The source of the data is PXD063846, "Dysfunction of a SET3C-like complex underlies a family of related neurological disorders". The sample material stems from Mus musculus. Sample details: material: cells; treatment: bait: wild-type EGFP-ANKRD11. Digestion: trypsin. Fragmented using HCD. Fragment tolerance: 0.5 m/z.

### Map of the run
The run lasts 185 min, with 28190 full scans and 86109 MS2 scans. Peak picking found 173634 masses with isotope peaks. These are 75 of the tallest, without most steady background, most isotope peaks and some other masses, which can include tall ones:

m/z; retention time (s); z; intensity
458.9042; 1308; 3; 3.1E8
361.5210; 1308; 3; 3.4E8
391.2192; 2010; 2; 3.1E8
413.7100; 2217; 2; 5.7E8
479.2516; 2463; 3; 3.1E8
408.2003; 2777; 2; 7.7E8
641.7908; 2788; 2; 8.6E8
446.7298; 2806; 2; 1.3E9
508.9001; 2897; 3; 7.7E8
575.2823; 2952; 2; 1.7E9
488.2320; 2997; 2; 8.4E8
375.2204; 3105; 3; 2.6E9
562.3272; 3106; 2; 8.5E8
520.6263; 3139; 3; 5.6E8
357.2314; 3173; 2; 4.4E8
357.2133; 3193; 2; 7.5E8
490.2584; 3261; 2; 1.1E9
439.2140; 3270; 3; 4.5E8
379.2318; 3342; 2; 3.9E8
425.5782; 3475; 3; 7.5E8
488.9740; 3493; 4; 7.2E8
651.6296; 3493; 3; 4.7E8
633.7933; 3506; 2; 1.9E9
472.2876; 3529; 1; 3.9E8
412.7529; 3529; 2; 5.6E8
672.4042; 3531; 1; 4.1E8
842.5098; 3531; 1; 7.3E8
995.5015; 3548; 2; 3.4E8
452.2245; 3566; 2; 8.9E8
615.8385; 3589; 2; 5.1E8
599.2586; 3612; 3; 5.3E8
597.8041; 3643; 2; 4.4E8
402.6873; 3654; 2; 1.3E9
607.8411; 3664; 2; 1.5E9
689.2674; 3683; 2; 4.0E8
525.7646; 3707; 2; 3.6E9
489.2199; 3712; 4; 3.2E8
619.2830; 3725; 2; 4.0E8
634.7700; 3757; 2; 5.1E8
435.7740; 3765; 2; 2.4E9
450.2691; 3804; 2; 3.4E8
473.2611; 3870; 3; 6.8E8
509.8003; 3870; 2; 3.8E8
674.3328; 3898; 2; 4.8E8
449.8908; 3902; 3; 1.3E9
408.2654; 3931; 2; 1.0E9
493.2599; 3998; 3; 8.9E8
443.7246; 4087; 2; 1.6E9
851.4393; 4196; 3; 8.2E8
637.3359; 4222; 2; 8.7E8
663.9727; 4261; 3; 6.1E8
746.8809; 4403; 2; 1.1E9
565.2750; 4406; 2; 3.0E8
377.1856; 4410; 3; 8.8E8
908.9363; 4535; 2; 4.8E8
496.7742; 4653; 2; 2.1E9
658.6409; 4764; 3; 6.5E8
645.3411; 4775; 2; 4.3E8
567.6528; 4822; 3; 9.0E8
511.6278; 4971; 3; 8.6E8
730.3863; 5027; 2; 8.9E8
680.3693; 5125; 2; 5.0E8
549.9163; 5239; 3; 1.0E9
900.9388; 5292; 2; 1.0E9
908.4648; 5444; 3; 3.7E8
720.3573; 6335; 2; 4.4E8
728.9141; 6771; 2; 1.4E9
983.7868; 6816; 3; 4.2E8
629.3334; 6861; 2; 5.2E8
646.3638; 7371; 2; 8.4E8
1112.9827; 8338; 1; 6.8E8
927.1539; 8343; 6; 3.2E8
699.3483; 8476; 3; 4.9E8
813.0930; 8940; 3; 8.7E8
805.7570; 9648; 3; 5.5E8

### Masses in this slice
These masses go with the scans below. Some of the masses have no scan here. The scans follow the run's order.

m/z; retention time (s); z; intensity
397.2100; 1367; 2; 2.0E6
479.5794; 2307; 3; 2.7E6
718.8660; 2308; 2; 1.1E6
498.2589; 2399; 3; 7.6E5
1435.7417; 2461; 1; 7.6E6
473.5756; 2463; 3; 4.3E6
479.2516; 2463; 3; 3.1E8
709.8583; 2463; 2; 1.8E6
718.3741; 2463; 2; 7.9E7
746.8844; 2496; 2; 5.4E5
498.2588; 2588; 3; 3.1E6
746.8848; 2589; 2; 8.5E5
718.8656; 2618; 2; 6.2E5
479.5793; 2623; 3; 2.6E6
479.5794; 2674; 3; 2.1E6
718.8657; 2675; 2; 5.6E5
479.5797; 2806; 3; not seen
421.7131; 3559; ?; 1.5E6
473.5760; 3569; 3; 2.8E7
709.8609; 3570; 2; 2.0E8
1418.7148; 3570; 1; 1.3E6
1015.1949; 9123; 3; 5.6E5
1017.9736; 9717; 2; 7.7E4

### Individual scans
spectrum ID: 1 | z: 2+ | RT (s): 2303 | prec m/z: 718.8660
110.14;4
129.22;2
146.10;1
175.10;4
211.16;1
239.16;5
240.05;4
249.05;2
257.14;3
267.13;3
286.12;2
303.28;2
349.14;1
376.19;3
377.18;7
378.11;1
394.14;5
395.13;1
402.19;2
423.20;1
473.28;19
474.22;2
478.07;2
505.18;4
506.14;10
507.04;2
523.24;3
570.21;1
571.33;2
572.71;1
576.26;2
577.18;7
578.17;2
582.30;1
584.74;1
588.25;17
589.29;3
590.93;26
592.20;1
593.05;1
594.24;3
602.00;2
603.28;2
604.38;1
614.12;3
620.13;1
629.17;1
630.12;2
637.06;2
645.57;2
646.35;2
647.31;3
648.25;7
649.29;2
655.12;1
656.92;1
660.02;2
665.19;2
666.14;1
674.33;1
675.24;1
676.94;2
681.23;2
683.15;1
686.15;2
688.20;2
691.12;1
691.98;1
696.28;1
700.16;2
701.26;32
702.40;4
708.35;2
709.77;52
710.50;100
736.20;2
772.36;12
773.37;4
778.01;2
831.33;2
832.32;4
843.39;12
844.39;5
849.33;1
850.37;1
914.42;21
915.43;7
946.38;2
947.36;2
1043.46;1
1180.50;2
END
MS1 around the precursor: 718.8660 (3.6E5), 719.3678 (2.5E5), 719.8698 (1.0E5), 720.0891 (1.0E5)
Proposed peptide: QQHEAAALN[Deamidated]AVQR
Estimated probability: 98%
Fragment annotation: 709.77 is prec-H2O++, 701.26 is y6, 590.93 is y11++, 914.42 is y9, 473.28 is y4, 588.25 is y5, 843.39 is y8, 772.36 is y7, 506.14 is b4-NH3, 648.25 is b6-NH3, 577.18 is b5-NH3, 915.43 is y9 iso1, 377.18 is b3-NH3, 239.16 is b2-H2O, 394.14 is b3, 844.39 is y8 iso1, 110.14 is H immonium, 773.37 is y7 iso1, 175.10 is y1, 702.40 is y6 iso1, 505.18 is b4-H2O, 832.32 is b8-NH3, 376.19 is b3-H2O, 647.31 is b6-H2O, 589.29 is y5 iso1, 257.14 is b2, 594.24 is b5, 523.24 is b4, 576.26 is b5-H2O, 946.38 is b9-H2O, 507.04 is b4-NH3 iso1, 665.19 is b6, 571.33 is y5-NH3, 649.29 is b6-NH3 iso1, 578.17 is b5-NH3 iso1, 474.22 is y4 iso1, 378.11 is b3-NH3 iso1, 395.13 is b3 iso1

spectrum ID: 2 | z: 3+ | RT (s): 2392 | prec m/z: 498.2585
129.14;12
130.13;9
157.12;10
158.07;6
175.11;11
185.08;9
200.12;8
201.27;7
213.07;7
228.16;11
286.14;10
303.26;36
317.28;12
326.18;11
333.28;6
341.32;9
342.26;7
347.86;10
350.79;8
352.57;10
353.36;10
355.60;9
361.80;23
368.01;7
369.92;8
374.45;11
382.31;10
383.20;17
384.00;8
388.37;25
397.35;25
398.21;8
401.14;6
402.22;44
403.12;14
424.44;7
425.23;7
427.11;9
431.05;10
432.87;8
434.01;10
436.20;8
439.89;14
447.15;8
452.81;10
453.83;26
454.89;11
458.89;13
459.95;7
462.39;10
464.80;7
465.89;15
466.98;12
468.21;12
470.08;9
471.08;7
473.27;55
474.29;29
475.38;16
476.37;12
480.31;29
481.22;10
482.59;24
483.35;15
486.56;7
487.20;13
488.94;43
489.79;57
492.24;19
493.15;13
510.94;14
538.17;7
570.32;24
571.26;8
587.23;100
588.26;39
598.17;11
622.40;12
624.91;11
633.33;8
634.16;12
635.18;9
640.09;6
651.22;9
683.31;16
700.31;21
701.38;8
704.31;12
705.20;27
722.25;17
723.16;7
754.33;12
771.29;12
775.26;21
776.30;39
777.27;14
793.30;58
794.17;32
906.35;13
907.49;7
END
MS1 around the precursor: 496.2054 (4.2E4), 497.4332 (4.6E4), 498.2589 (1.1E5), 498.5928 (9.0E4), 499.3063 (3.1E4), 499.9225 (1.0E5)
Proposed peptide: QQH[Carbamidomethyl]EAAALNAVQR
Estimated probability: 65%
Close rivals: other [35%]
Fragment annotation: 587.23 is y5, 793.30 is b7, 473.27 is y4, 402.22 is y3, 588.26 is y5 iso1, 303.26 is y2, 794.17 is b7 iso1, 453.83 is b8++, 397.35 is b7++, 361.80 is b6++, 700.31 is y6, 722.25 is b6, 683.31 is y12++ or y6-NH3, 510.94 is b9++, 403.12 is y3 iso1, 906.35 is b8, 704.31 is b6-H2O, 175.11 is y1, 326.18 is b5++, 286.14 is y2-NH3, 651.22 is b5, 350.79 is y6++, 701.38 is y6 iso1, 723.16 is b6 iso1, 907.49 is b8 iso1

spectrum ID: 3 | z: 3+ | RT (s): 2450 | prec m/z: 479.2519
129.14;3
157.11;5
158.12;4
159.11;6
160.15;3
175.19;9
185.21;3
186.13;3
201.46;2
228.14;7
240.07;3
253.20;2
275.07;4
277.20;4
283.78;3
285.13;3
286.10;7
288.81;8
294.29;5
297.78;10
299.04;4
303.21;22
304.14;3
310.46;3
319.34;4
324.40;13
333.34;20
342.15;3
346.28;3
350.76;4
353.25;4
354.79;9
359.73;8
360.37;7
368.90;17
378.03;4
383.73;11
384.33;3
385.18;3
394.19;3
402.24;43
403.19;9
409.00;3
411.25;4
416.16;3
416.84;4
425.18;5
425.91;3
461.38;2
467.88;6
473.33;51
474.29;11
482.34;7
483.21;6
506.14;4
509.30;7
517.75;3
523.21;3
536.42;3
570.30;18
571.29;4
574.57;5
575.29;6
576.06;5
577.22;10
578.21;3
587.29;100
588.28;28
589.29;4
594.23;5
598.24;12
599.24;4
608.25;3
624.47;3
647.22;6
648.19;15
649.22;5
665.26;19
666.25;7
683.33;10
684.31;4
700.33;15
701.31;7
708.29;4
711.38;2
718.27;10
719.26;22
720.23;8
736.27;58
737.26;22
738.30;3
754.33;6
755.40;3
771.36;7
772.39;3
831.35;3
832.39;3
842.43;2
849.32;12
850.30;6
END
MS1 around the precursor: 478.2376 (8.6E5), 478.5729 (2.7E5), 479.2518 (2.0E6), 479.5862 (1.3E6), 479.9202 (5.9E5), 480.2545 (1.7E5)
Against scan 1, the neutral mass is about 0.98 Da lighter. Recurring here: that scan's b3, b4, b5, b6, y1 and y4.
Proposed peptide: QQHEAAALNAVQR
Estimated probability: 99%
Fragment annotation: 587.29 is y5, 736.27 is b7, 473.33 is y4, 402.24 is y3, 588.28 is y5 iso1, 737.26 is b7 iso1, 303.21 is y2, 333.34 is b6++, 665.26 is b6, 570.30 is y5-NH3, 368.90 is b7++, 700.33 is y6, 324.40 is b6-H2O++, 849.32 is b8, 474.29 is y4 iso1, 577.22 is b5-NH3, 718.27 is b7-H2O, 683.33 is y6-NH3, 297.78 is b5++, 175.19 is y1, 403.19 is y3 iso1, 359.73 is b7-H2O++, 771.36 is y7, 666.25 is b6 iso1, 701.31 is y6 iso1, 850.30 is b8 iso1, 594.23 is b5, 571.29 is y5-NH3 iso1, 684.31 is y6-NH3 iso1, 394.19 is b3, 523.21 is b4, 578.21 is b5-NH3 iso1, 772.39 is y7 iso1, 842.43 is y8

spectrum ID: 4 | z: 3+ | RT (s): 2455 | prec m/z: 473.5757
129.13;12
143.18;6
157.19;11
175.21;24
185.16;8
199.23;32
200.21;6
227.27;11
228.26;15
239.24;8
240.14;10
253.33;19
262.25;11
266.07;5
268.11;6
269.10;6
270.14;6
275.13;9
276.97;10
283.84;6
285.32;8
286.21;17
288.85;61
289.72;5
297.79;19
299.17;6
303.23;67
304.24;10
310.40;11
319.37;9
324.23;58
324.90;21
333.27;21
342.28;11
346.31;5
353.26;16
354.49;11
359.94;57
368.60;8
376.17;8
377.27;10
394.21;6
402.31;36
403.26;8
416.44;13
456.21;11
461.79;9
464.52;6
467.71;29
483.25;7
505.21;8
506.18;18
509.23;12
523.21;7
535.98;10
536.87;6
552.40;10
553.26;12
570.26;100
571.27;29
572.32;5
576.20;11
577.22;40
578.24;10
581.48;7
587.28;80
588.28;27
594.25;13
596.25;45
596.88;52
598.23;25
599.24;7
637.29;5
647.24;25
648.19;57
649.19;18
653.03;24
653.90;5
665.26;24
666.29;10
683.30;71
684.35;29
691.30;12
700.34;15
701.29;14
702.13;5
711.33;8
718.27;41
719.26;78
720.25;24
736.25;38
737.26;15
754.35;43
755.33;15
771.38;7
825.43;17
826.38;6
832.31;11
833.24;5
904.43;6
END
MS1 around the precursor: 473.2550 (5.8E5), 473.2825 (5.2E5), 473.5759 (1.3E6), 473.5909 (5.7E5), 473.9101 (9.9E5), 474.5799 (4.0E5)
Relative to scan 3, the neutral mass is about 17.03 Da lighter. Shared peaks include scan 3's y1, y2, y3, y5, y6 and y7. Shifted by that mass, divided by the ion's charge: that scan's b4 to 506.18, b5 to 577.22, b6 to 648.19, b6++ to 324.90, b7 to 719.26.
Proposed peptide: [Gln->pyro-Glu]-QQHEAAALNAVQR
Estimated probability: 99%
Fragment annotation: 570.26 is y5-NH3, 587.28 is y5, 719.26 is b7, 303.23 is y2, 359.94 is b7++, 648.19 is b6, 577.22 is b5, 402.31 is y3, 467.71 is prec-H2O+++, 571.27 is y5-NH3 iso1, 588.28 is y5 iso1, 720.25 is b7 iso1, 175.21 is y1, 324.90 is b6++, 649.19 is b6 iso1, 506.18 is b4, 700.34 is y6, 509.23 is b10++, 456.21 is y4-NH3, 832.31 is b8, 240.14 is b2, 578.24 is b5 iso1, 403.26 is y3 iso1, 771.38 is y7, 833.24 is b8 iso1

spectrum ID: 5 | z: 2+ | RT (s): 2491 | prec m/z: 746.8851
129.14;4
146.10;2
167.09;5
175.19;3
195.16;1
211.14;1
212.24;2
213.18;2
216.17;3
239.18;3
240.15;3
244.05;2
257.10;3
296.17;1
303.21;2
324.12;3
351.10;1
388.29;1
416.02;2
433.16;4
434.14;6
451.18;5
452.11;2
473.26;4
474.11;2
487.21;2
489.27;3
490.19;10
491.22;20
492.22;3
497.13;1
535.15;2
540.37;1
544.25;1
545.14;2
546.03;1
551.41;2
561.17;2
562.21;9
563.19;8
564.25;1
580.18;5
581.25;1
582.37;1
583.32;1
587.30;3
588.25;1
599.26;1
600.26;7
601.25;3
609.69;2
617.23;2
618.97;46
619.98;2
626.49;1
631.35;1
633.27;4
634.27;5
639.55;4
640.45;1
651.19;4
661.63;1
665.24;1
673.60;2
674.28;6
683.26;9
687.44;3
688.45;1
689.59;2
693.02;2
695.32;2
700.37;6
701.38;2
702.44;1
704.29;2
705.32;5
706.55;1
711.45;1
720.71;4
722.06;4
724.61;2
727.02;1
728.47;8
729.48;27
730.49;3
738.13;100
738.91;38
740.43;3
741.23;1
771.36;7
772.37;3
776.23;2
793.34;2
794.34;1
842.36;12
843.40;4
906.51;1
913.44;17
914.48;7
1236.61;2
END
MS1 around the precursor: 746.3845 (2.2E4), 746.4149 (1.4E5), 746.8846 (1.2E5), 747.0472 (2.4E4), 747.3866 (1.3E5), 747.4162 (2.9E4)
Compared with scan 3, this peptide measures about 57.02 Da heavier. The peaks in common include scan 3's y1, y4, y5, y6, y7 and y8. Moved by the same mass: scan 3's b3 to 451.18, b4 to 580.18, b5 to 651.19, b7 to 793.34.
Proposed peptide: QQH[Carbamidomethyl]EAAALNAVQR
Estimated probability: 75%
Close rivals: other [25%]
Fragment annotation: 738.13 is prec-H2O++, 618.97 is y11++, 913.44 is y9, 842.36 is y8, 562.21 is b4-H2O, 683.26 is y12++ or y6-NH3, 771.36 is y7, 914.48 is y9 iso1, 700.37 is y6, 434.14 is b3-NH3, 580.18 is b4, 451.18 is b3, 634.27 is b5-NH3, 705.32 is b6-NH3, 473.26 is y4, 843.40 is y8 iso1, 633.27 is b5-H2O, 433.16 is b3-H2O, 651.19 is b5, 587.30 is y5, 240.15 is b2-NH3, 239.18 is b2-H2O, 175.19 is y1, 772.37 is y7 iso1, 257.10 is b2, 701.38 is y6 iso1, 793.34 is b7, 452.11 is b3 iso1, 581.25 is b4 iso1, 588.25 is y5 iso1, 794.34 is b7 iso1

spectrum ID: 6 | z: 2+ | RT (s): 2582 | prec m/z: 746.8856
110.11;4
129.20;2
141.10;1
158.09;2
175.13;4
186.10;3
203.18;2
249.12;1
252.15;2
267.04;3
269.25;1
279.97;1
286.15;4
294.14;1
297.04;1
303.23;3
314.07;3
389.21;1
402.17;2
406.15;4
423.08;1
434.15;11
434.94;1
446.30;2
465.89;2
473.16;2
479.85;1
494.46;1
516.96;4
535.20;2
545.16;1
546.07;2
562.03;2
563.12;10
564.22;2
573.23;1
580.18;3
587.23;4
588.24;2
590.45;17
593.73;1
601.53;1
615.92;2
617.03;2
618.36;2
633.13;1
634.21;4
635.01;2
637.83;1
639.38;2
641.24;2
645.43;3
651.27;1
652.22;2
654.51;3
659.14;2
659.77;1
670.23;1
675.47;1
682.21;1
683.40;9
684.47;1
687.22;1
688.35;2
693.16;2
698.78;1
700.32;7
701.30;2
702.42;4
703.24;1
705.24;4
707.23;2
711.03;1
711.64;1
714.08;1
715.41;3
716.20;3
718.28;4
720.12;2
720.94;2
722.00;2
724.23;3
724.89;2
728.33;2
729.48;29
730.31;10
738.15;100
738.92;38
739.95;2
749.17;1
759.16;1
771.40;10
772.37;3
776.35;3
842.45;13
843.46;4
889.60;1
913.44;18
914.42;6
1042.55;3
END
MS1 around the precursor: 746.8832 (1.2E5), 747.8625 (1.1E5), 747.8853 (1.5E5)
Against scan 3, the neutral mass is about 57.02 Da heavier. The peaks in common include that scan's y1, y2, y3, y5, y6, y7 and y8. Moved by the same mass: that scan's b4 to 580.18.
Proposed peptide: [Carbamidomethyl]-QQHEAAALNAVQR
Estimated probability: 80%
Close rivals: other [20%]
Fragment annotation: 738.15 is prec-H2O++, 913.44 is y9, 590.45 is y11++, 842.45 is y8, 434.15 is b3-NH3, 563.12 is b4-NH3, 771.40 is y7, 683.40 is y6-NH3, 700.32 is y6, 914.42 is y9 iso1, 634.21 is b5-NH3, 587.23 is y5, 175.13 is y1, 843.46 is y8 iso1, 705.24 is b6-NH3, 110.11 is H immonium, 580.18 is b4, 772.37 is y7 iso1, 186.10 is b1, 776.35 is b7-NH3, 303.23 is y2, 1042.55 is y10, 314.07 is b2, 402.17 is y3, 701.30 is y6 iso1, 588.24 is y5 iso1, 564.22 is b4-NH3 iso1, 684.47 is y6-NH3 iso1

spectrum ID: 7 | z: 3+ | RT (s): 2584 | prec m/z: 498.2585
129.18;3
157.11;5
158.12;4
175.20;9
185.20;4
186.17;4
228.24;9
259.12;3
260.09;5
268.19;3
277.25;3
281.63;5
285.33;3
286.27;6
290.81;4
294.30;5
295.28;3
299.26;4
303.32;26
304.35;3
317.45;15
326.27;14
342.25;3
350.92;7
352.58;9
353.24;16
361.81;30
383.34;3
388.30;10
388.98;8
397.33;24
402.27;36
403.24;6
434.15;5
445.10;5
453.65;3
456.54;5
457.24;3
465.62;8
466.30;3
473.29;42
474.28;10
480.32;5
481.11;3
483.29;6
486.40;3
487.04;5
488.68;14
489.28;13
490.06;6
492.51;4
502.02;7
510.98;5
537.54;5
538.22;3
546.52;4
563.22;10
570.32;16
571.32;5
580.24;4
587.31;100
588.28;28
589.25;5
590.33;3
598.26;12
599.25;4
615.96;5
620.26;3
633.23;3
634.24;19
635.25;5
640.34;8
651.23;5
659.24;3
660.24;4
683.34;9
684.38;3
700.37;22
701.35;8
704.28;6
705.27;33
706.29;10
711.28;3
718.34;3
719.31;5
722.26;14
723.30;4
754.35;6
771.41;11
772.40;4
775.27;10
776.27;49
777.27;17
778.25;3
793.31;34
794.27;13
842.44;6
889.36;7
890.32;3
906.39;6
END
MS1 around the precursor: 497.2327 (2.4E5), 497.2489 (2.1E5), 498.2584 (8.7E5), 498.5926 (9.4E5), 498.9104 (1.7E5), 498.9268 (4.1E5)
Proposed peptide: [Carbamidomethyl]-QQHEAAALNAVQR
Estimated probability: 50%
Close rivals: QQH[Carbamidomethyl]EAAALNAVQR [20%]; other [30%]
Positional isomers that this scan does not fully resolve.
Fragment annotation under the best match: 587.31 is y5, 473.29 is y4, 402.27 is y3, 793.31 is b7, 361.81 is b6++, 588.28 is y5 iso1, 397.33 is b7++, 700.37 is y6, 634.24 is b5-NH3, 570.32 is y5-NH3, 326.27 is b5++, 722.26 is b6, 794.27 is b7 iso1, 771.41 is y7, 563.22 is b4-NH3, 474.28 is y4 iso1, 683.34 is y6-NH3, 175.20 is y1, 701.35 is y6 iso1, 842.44 is y8, 906.39 is b8, 403.24 is y3 iso1, 434.15 is b3-NH3, 651.23 is b5, 635.25 is b5-NH3 iso1, 571.32 is y5-NH3 iso1, 157.11 is y1-H2O, 723.30 is b6 iso1, 580.24 is b4, 772.40 is y7 iso1, 457.24 is y9++, 633.23 is b5-H2O, 684.38 is y6-NH3 iso1

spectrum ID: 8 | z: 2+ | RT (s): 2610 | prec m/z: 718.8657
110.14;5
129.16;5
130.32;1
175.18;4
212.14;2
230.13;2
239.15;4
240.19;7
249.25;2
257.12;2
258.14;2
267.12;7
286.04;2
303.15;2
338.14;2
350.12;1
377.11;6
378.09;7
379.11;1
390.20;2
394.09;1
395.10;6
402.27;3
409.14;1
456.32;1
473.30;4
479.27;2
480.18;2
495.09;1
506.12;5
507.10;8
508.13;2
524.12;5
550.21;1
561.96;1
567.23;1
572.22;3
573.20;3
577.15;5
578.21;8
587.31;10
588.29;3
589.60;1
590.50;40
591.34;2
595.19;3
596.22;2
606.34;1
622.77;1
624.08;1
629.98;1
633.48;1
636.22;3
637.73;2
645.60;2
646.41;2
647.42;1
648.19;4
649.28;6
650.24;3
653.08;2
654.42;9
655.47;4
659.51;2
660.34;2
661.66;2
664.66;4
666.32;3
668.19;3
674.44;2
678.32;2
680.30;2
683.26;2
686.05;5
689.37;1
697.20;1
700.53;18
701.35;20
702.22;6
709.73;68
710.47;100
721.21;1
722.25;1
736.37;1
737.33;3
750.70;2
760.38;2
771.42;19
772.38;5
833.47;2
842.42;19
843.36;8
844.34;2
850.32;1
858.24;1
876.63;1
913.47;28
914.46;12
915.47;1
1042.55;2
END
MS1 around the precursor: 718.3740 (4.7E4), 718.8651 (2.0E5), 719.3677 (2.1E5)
Same precursor as scan 1, but 5 min later. A modification may sit on another residue here, which would move the fragments between the two sites. Shared peaks include that scan's y1, y4 and y11++.
Proposed peptide: QQ[Deamidated]HEAAALNAVQR
Estimated probability: 70%
Close rivals: Q[Deamidated]QHEAAALNAVQR [20%]
Positional isomers that this scan does not fully resolve.
Fragment annotation under the best match: 709.73 is prec-H2O++, 590.50 is y11++, 913.47 is y9, 771.42 is y7, 842.42 is y8, 700.53 is y6, 914.46 is y9 iso1, 587.31 is y5, 843.36 is y8 iso1, 578.21 is b5-NH3, 507.10 is b4-NH3, 240.19 is b2-H2O, 378.09 is b3-NH3, 649.28 is b6-NH3, 377.11 is b3-H2O, 395.10 is b3, 772.38 is y7 iso1, 524.12 is b4, 110.14 is H immonium, 506.12 is b4-H2O, 577.15 is b5-H2O, 648.19 is b6-H2O, 175.18 is y1, 473.30 is y4, 595.19 is b5, 666.32 is b6, 588.29 is y5 iso1, 402.27 is y3, 650.24 is b6-NH3 iso1, 737.33 is b7, 683.26 is y6-NH3, 303.15 is y2, 230.13 is a2, 508.13 is b4-NH3 iso1, 379.11 is b3-NH3 iso1

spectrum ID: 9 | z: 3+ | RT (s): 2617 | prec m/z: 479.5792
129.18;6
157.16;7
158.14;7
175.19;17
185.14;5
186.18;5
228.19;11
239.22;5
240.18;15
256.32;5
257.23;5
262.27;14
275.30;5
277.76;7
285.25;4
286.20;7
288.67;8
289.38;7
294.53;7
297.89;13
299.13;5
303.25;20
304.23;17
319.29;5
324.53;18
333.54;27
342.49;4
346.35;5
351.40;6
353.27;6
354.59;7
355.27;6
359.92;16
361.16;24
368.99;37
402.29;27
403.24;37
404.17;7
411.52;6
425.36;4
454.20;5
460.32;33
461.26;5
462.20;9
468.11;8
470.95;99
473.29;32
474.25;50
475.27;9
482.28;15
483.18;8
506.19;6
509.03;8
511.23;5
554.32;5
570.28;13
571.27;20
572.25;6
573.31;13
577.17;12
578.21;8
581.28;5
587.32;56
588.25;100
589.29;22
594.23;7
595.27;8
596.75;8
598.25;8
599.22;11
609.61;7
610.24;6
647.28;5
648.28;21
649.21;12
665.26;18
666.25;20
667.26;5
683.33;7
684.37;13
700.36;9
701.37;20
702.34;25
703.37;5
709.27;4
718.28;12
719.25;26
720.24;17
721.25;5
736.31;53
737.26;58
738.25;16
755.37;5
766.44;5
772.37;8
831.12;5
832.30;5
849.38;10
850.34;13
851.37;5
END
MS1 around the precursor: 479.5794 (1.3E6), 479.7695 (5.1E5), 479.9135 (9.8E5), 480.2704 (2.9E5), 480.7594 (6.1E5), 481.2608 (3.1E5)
The same neutral mass as scan 1, at another charge, but 5 min later. A modification may sit on another residue here, which would move the fragments between the two sites. Recurring here: scan 1's b2, b5, b6, y1, y5, y6 and y7.
Proposed peptide: QQHEAAALNAVQ[Deamidated]R
Estimated probability: 75%
Close rivals: QQHEAAALN[Deamidated]AVQR [15%]
Positional isomers that this scan does not fully resolve.
Fragment annotation under the best match: 588.25 is y5, 736.31 is b7, 474.25 is y4, 368.99 is b7++, 403.24 is y3, 589.29 is y5 iso1, 571.27 is y5-NH3, 701.37 is y6, 665.26 is b6, 175.19 is y1, 482.28 is b9++, 262.27 is b4++, 570.28 is y5-H2O, 684.37 is y6-NH3, 297.89 is b5++, 577.17 is b5-NH3, 718.28 is b7-H2O, 849.38 is b8, 475.27 is y4 iso1, 772.37 is y7, 594.23 is b5, 404.17 is y3 iso1, 572.25 is y5-NH3 iso1, 506.19 is b4-NH3, 257.23 is b2, 647.28 is b6-H2O

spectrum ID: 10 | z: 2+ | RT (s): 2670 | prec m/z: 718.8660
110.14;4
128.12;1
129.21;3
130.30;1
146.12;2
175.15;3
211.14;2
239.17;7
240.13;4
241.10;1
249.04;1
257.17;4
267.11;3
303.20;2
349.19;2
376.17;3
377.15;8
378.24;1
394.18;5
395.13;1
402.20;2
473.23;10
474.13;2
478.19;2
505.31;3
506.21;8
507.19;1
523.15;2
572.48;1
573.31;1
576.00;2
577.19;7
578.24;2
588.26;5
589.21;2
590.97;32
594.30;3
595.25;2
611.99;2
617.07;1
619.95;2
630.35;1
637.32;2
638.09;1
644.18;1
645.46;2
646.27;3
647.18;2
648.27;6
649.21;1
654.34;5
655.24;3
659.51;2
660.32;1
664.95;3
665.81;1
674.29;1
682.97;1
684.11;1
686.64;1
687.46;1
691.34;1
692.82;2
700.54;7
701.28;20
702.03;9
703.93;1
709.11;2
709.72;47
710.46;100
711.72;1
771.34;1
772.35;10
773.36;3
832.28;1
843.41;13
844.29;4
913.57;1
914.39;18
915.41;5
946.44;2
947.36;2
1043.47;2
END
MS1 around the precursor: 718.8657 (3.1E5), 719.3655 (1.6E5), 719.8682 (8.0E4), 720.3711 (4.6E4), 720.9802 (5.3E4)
Same precursor as scan 1, but 6 min later. Shared peaks include scan 1's y1, y4, y5, y6, y7, y8, y9 and y11++.
Proposed peptide: QQHEAAALN[Deamidated]AVQR
Estimated probability: 98%
Fragment annotation: 709.72 is prec-H2O++, 590.97 is y11++, 701.28 is y6, 914.39 is y9, 843.41 is y8, 473.23 is y4, 772.35 is y7, 377.15 is b3-NH3, 506.21 is b4-NH3, 239.17 is b2-H2O, 577.19 is b5-NH3, 648.27 is b6-NH3, 394.18 is b3, 915.41 is y9 iso1, 588.26 is y5, 110.14 is H immonium, 844.29 is y8 iso1, 257.17 is b2, 773.36 is y7 iso1, 175.15 is y1, 376.17 is b3-H2O, 594.30 is b5, 947.36 is b9-NH3, 303.20 is y2, 523.15 is b4, 1043.47 is y10, 589.21 is y5 iso1, 578.24 is b5-NH3 iso1, 474.13 is y4 iso1, 395.13 is b3 iso1, 649.21 is b6-NH3 iso1, 378.24 is b3-NH3 iso1, 507.19 is b4-NH3 iso1

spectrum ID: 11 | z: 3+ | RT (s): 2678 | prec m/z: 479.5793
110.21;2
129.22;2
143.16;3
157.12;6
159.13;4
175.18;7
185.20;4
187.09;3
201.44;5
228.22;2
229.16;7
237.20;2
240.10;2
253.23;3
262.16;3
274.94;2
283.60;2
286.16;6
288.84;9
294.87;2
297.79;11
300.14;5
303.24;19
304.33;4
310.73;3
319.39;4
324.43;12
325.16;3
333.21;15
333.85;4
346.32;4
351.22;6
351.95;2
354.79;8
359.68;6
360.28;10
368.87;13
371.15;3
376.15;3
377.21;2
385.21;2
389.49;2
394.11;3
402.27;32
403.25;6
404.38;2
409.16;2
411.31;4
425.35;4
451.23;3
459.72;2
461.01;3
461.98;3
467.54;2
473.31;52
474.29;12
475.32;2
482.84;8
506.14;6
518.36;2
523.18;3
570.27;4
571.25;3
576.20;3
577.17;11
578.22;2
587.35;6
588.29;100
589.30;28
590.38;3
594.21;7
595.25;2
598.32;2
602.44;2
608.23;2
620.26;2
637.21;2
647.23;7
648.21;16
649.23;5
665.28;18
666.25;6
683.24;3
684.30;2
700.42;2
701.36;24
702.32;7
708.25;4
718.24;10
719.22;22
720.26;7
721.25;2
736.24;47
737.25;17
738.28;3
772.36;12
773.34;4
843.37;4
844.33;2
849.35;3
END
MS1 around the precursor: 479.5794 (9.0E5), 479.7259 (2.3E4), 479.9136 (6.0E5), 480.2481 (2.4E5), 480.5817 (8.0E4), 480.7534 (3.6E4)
The same neutral mass as scan 1, in a different charge state, but 6 min later. The peaks in common include scan 1's b5, b6, y1, y4, y5, y6, y7 and y8.
Proposed peptide: QQHEAAALN[Deamidated]AVQR
Estimated probability: 99%
Fragment annotation: 588.29 is y5, 473.31 is y4, 736.24 is b7, 402.27 is y3, 589.30 is y5 iso1, 701.36 is y6, 303.24 is y2, 665.28 is b6, 737.25 is b7 iso1, 648.21 is b6-NH3, 333.21 is b6++, 368.87 is b7++, 474.29 is y4 iso1, 772.36 is y7, 577.17 is b5-NH3, 297.79 is b5++, 482.84 is b9++, 175.18 is y1, 702.32 is y6 iso1, 594.21 is b5, 157.12 is y1-H2O, 351.22 is y6++, 506.14 is b4-NH3, 666.25 is b6 iso1, 403.25 is y3 iso1, 649.23 is b6-NH3 iso1, 570.27 is y5-H2O, 773.34 is y7 iso1, 843.37 is y8, 849.35 is b8, 523.18 is b4, 394.11 is b3, 576.20 is b5-H2O, 376.15 is b3-H2O, 578.22 is b5-NH3 iso1, 844.33 is y8 iso1, 595.25 is b5 iso1

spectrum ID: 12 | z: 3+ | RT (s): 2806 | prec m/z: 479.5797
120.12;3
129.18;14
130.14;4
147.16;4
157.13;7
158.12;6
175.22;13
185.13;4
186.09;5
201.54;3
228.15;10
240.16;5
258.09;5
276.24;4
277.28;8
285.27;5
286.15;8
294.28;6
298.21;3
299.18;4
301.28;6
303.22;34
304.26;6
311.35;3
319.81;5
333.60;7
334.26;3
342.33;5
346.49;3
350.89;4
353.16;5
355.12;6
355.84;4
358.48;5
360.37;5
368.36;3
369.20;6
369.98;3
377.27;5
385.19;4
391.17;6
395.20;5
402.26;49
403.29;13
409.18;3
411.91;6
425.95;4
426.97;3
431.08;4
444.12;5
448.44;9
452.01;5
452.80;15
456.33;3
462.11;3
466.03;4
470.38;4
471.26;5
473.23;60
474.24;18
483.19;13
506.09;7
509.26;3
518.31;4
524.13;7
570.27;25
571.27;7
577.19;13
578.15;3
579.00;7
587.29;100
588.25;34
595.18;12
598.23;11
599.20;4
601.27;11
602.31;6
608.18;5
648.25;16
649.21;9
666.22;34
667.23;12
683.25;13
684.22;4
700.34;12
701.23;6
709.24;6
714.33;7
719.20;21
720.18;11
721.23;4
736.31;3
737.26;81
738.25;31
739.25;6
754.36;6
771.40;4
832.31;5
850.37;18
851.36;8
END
The same neutral mass as scan 10, in a different charge state, but 2 min later. A modification may sit on another residue here, which would move the fragments between the two sites. Recurring here: scan 10's y1, y2 and y4.
Proposed peptide: Q[Deamidated]QHEAAALNAVQR
Estimated probability: 80%
Close rivals: QQ[Deamidated]HEAAALNAVQR [15%]
Positional isomers that this scan does not fully resolve.
Fragment annotation under the best match: 587.29 is y5, 737.26 is b7, 473.23 is y4, 402.26 is y3, 303.22 is y2, 666.22 is b6, 588.25 is y5 iso1, 738.25 is b7 iso1, 570.27 is y5-NH3, 474.24 is y4 iso1, 850.37 is b8, 648.25 is b6-H2O, 403.29 is y3 iso1, 175.22 is y1, 483.19 is b9++, 577.19 is b5-H2O, 667.23 is b6 iso1, 700.34 is y6, 595.18 is b5, 649.21 is b6-H2O iso1, 286.15 is y2-NH3, 851.36 is b8 iso1, 524.13 is b4, 571.27 is y5-NH3 iso1, 701.23 is y6 iso1, 395.20 is b3, 258.09 is b2, 771.40 is y7

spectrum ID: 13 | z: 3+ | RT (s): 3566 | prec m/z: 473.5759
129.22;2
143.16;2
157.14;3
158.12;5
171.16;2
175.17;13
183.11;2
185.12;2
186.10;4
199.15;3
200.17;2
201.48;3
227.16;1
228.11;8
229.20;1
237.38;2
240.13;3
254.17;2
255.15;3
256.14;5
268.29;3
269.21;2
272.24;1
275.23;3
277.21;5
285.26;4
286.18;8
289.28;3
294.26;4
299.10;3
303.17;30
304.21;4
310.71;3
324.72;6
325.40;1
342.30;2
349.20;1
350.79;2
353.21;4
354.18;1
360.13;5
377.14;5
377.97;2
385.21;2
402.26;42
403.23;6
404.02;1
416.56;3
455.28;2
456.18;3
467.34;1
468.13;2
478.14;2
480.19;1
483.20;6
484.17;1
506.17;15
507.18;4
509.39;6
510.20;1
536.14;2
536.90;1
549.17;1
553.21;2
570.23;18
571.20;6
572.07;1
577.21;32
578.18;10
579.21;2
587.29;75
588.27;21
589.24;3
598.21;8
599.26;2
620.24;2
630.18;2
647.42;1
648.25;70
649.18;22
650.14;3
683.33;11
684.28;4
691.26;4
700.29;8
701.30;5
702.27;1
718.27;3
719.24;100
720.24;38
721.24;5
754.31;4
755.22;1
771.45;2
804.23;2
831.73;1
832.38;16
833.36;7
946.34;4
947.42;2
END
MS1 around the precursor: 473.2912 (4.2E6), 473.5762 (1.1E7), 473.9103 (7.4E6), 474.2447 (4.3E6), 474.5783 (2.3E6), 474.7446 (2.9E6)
The same precursor as scan 4, but 19 min later. The peaks in common include scan 4's b7, b8, b10++, y1, y2, y3, y5 and y6.
Proposed peptide: [Gln->pyro-Glu]-QQHEAAALNAVQR
Estimated probability: 99%
Fragment annotation: 719.24 is b7, 587.29 is y5, 648.25 is b6, 402.26 is y3, 720.24 is b7 iso1, 577.21 is b5, 303.17 is y2, 649.18 is b6 iso1, 588.27 is y5 iso1, 570.23 is y5-NH3, 832.38 is b8, 506.17 is b4, 175.17 is y1, 683.33 is y6-NH3, 578.18 is b5 iso1, 700.29 is y6, 286.18 is y2-NH3, 833.36 is b8 iso1, 403.23 is y3 iso1, 509.39 is b10++, 324.72 is b6++, 571.20 is y5-NH3 iso1, 377.14 is b3, 507.18 is b4 iso1, 946.34 is b9, 684.28 is y6-NH3 iso1, 456.18 is y4-NH3, 240.13 is b2, 947.42 is b9 iso1, 350.79 is y6++

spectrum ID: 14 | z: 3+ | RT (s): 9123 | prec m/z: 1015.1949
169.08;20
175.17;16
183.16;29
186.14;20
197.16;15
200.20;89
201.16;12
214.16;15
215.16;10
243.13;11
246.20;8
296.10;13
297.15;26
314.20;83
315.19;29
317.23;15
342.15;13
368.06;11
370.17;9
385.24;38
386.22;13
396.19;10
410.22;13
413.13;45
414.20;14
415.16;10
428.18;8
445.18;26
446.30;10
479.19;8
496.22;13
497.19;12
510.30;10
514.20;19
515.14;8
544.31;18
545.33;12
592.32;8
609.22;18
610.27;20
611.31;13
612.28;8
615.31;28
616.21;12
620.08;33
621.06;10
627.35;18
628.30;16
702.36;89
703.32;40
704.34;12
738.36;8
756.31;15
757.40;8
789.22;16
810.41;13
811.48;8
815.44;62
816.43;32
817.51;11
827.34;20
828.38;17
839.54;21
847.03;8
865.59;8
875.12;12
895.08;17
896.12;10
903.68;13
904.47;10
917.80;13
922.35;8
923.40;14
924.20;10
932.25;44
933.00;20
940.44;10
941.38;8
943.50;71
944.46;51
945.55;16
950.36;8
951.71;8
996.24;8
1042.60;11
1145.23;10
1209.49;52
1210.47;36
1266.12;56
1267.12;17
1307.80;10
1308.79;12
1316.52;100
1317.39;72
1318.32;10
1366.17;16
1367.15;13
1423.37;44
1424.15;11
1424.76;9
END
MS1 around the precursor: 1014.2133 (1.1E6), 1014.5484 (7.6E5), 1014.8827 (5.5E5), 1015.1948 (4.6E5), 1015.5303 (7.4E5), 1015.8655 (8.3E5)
Proposed peptide: AQNVTLEAILQNATSDNPVVQLSAVQAAR plus a sodium ion in place of a proton (+21.982 Da), site not determined
Estimated probability: 90%
Fragment annotation: 1316.52 is y25++, 200.20 is b2, 702.36 is y7, 314.20 is b3, 943.50 is y9, 815.44 is y8, 1266.12 is y24++, 1209.49 is y23++, 944.46 is y9 iso1, 413.13 is b4, 932.25 is y18++, 703.32 is y7 iso1, 385.24 is a4, 620.08 is y12++, 816.43 is y8 iso1, 615.31 is y6, 445.18 is y4, 839.54 is y16++, 827.34 is b8, 610.27 is b6-NH3, 514.20 is b5, 544.31 is y5, 627.35 is b6, 1366.17 is y26++, 789.22 is y15++, 175.17 is y1, 317.23 is y3, 756.31 is b7, 414.20 is b4 iso1, 810.41 is b8-NH3, 496.22 is b5-H2O, 296.10 is b3-H2O, 903.68 is b17++, 875.12 is y17++, 616.21 is y6 iso1, 1042.60 is y10, 940.44 is b9, 396.19 is b4-NH3, 446.30 is y4 iso1, 811.48 is b8-NH3 iso1, 246.20 is y2, 428.18 is y4-NH3, 996.24 is y19++, 738.36 is b7-H2O, 515.14 is b5 iso1, 922.35 is b9-H2O, 757.40 is b7 iso1

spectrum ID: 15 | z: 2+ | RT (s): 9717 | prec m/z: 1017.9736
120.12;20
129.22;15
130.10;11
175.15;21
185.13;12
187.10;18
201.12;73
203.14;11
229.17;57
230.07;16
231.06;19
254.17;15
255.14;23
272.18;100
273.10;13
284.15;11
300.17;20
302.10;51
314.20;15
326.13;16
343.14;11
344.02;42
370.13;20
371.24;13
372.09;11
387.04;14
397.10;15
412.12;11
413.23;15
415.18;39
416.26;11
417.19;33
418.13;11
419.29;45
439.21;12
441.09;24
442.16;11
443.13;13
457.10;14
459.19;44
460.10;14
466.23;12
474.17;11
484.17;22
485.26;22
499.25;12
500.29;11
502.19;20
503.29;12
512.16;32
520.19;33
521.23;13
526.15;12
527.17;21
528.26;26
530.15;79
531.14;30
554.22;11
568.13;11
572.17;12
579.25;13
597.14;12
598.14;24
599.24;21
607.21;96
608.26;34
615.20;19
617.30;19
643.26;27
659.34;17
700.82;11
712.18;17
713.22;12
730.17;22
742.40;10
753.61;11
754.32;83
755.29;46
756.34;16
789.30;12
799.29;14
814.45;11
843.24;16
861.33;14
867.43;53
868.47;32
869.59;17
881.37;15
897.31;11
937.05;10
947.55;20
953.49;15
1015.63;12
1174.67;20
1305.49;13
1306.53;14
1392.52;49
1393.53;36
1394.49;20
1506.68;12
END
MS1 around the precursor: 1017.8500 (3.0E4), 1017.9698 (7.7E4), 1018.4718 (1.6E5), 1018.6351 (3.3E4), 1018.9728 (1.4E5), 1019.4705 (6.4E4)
Proposed peptide: DLDDALSMC[Carbamidomethyl]FLFSTFPR
Estimated probability: 99%
Fragment annotation: 272.18 is y2, 607.21 is y5, 754.32 is y6, 530.15 is b5, 201.12 is a2, 229.17 is b2, 867.43 is y7, 1392.52 is y11, 755.29 is y6 iso1, 419.29 is y3, 459.19 is b4, 344.02 is b3, 1393.53 is y11 iso1, 608.26 is y5 iso1, 520.19 is y4, 868.47 is y7 iso1, 512.16 is b5-H2O, 531.14 is b5 iso1, 643.26 is b6, 441.09 is b4-H2O, 255.14 is y2-NH3, 730.17 is b7, 175.15 is y1, 120.12 is F immonium, 1174.67 is y9, 502.19 is a5 or y4-H2O, 615.20 is a6, 712.18 is b7-H2O, 843.24 is b8-H2O, 326.13 is b3-H2O, 254.17 is y2-H2O, 861.33 is b8, 460.10 is b4 iso1, 1305.49 is y10, 521.23 is y4 iso1, 753.61 is y12++

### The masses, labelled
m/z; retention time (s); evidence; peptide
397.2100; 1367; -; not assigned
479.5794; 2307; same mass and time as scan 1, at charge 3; QQHEAAALN[Deamidated]AVQR
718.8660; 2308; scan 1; QQHEAAALN[Deamidated]AVQR
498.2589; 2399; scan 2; QQH[Carbamidomethyl]EAAALNAVQR (uncertain)
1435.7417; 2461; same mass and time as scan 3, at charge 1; QQHEAAALNAVQR
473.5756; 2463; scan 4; [Gln->pyro-Glu]-QQHEAAALNAVQR
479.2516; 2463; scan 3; QQHEAAALNAVQR
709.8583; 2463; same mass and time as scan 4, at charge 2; [Gln->pyro-Glu]-QQHEAAALNAVQR
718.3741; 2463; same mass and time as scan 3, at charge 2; QQHEAAALNAVQR
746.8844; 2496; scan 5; QQH[Carbamidomethyl]EAAALNAVQR (uncertain)
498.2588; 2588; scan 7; [Carbamidomethyl]-QQHEAAALNAVQR (only a guess)
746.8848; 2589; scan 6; [Carbamidomethyl]-QQHEAAALNAVQR (uncertain)
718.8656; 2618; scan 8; QQ[Deamidated]HEAAALNAVQR (site uncertain)
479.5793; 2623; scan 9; QQHEAAALNAVQ[Deamidated]R (site uncertain)
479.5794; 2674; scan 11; QQHEAAALN[Deamidated]AVQR
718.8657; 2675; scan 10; QQHEAAALN[Deamidated]AVQR
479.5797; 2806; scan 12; Q[Deamidated]QHEAAALNAVQR (site uncertain)
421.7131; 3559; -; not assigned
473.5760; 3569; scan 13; [Gln->pyro-Glu]-QQHEAAALNAVQR
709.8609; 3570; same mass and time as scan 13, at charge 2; [Gln->pyro-Glu]-QQHEAAALNAVQR
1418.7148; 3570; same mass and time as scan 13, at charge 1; [Gln->pyro-Glu]-QQHEAAALNAVQR
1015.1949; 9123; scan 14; AQNVTLEAILQNATSDNPVVQLSAVQAAR and a sodium ion in place of a proton (+21.982 Da), position not fixed by the fragments
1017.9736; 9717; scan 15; DLDDALSMC[Carbamidomethyl]FLFSTFPR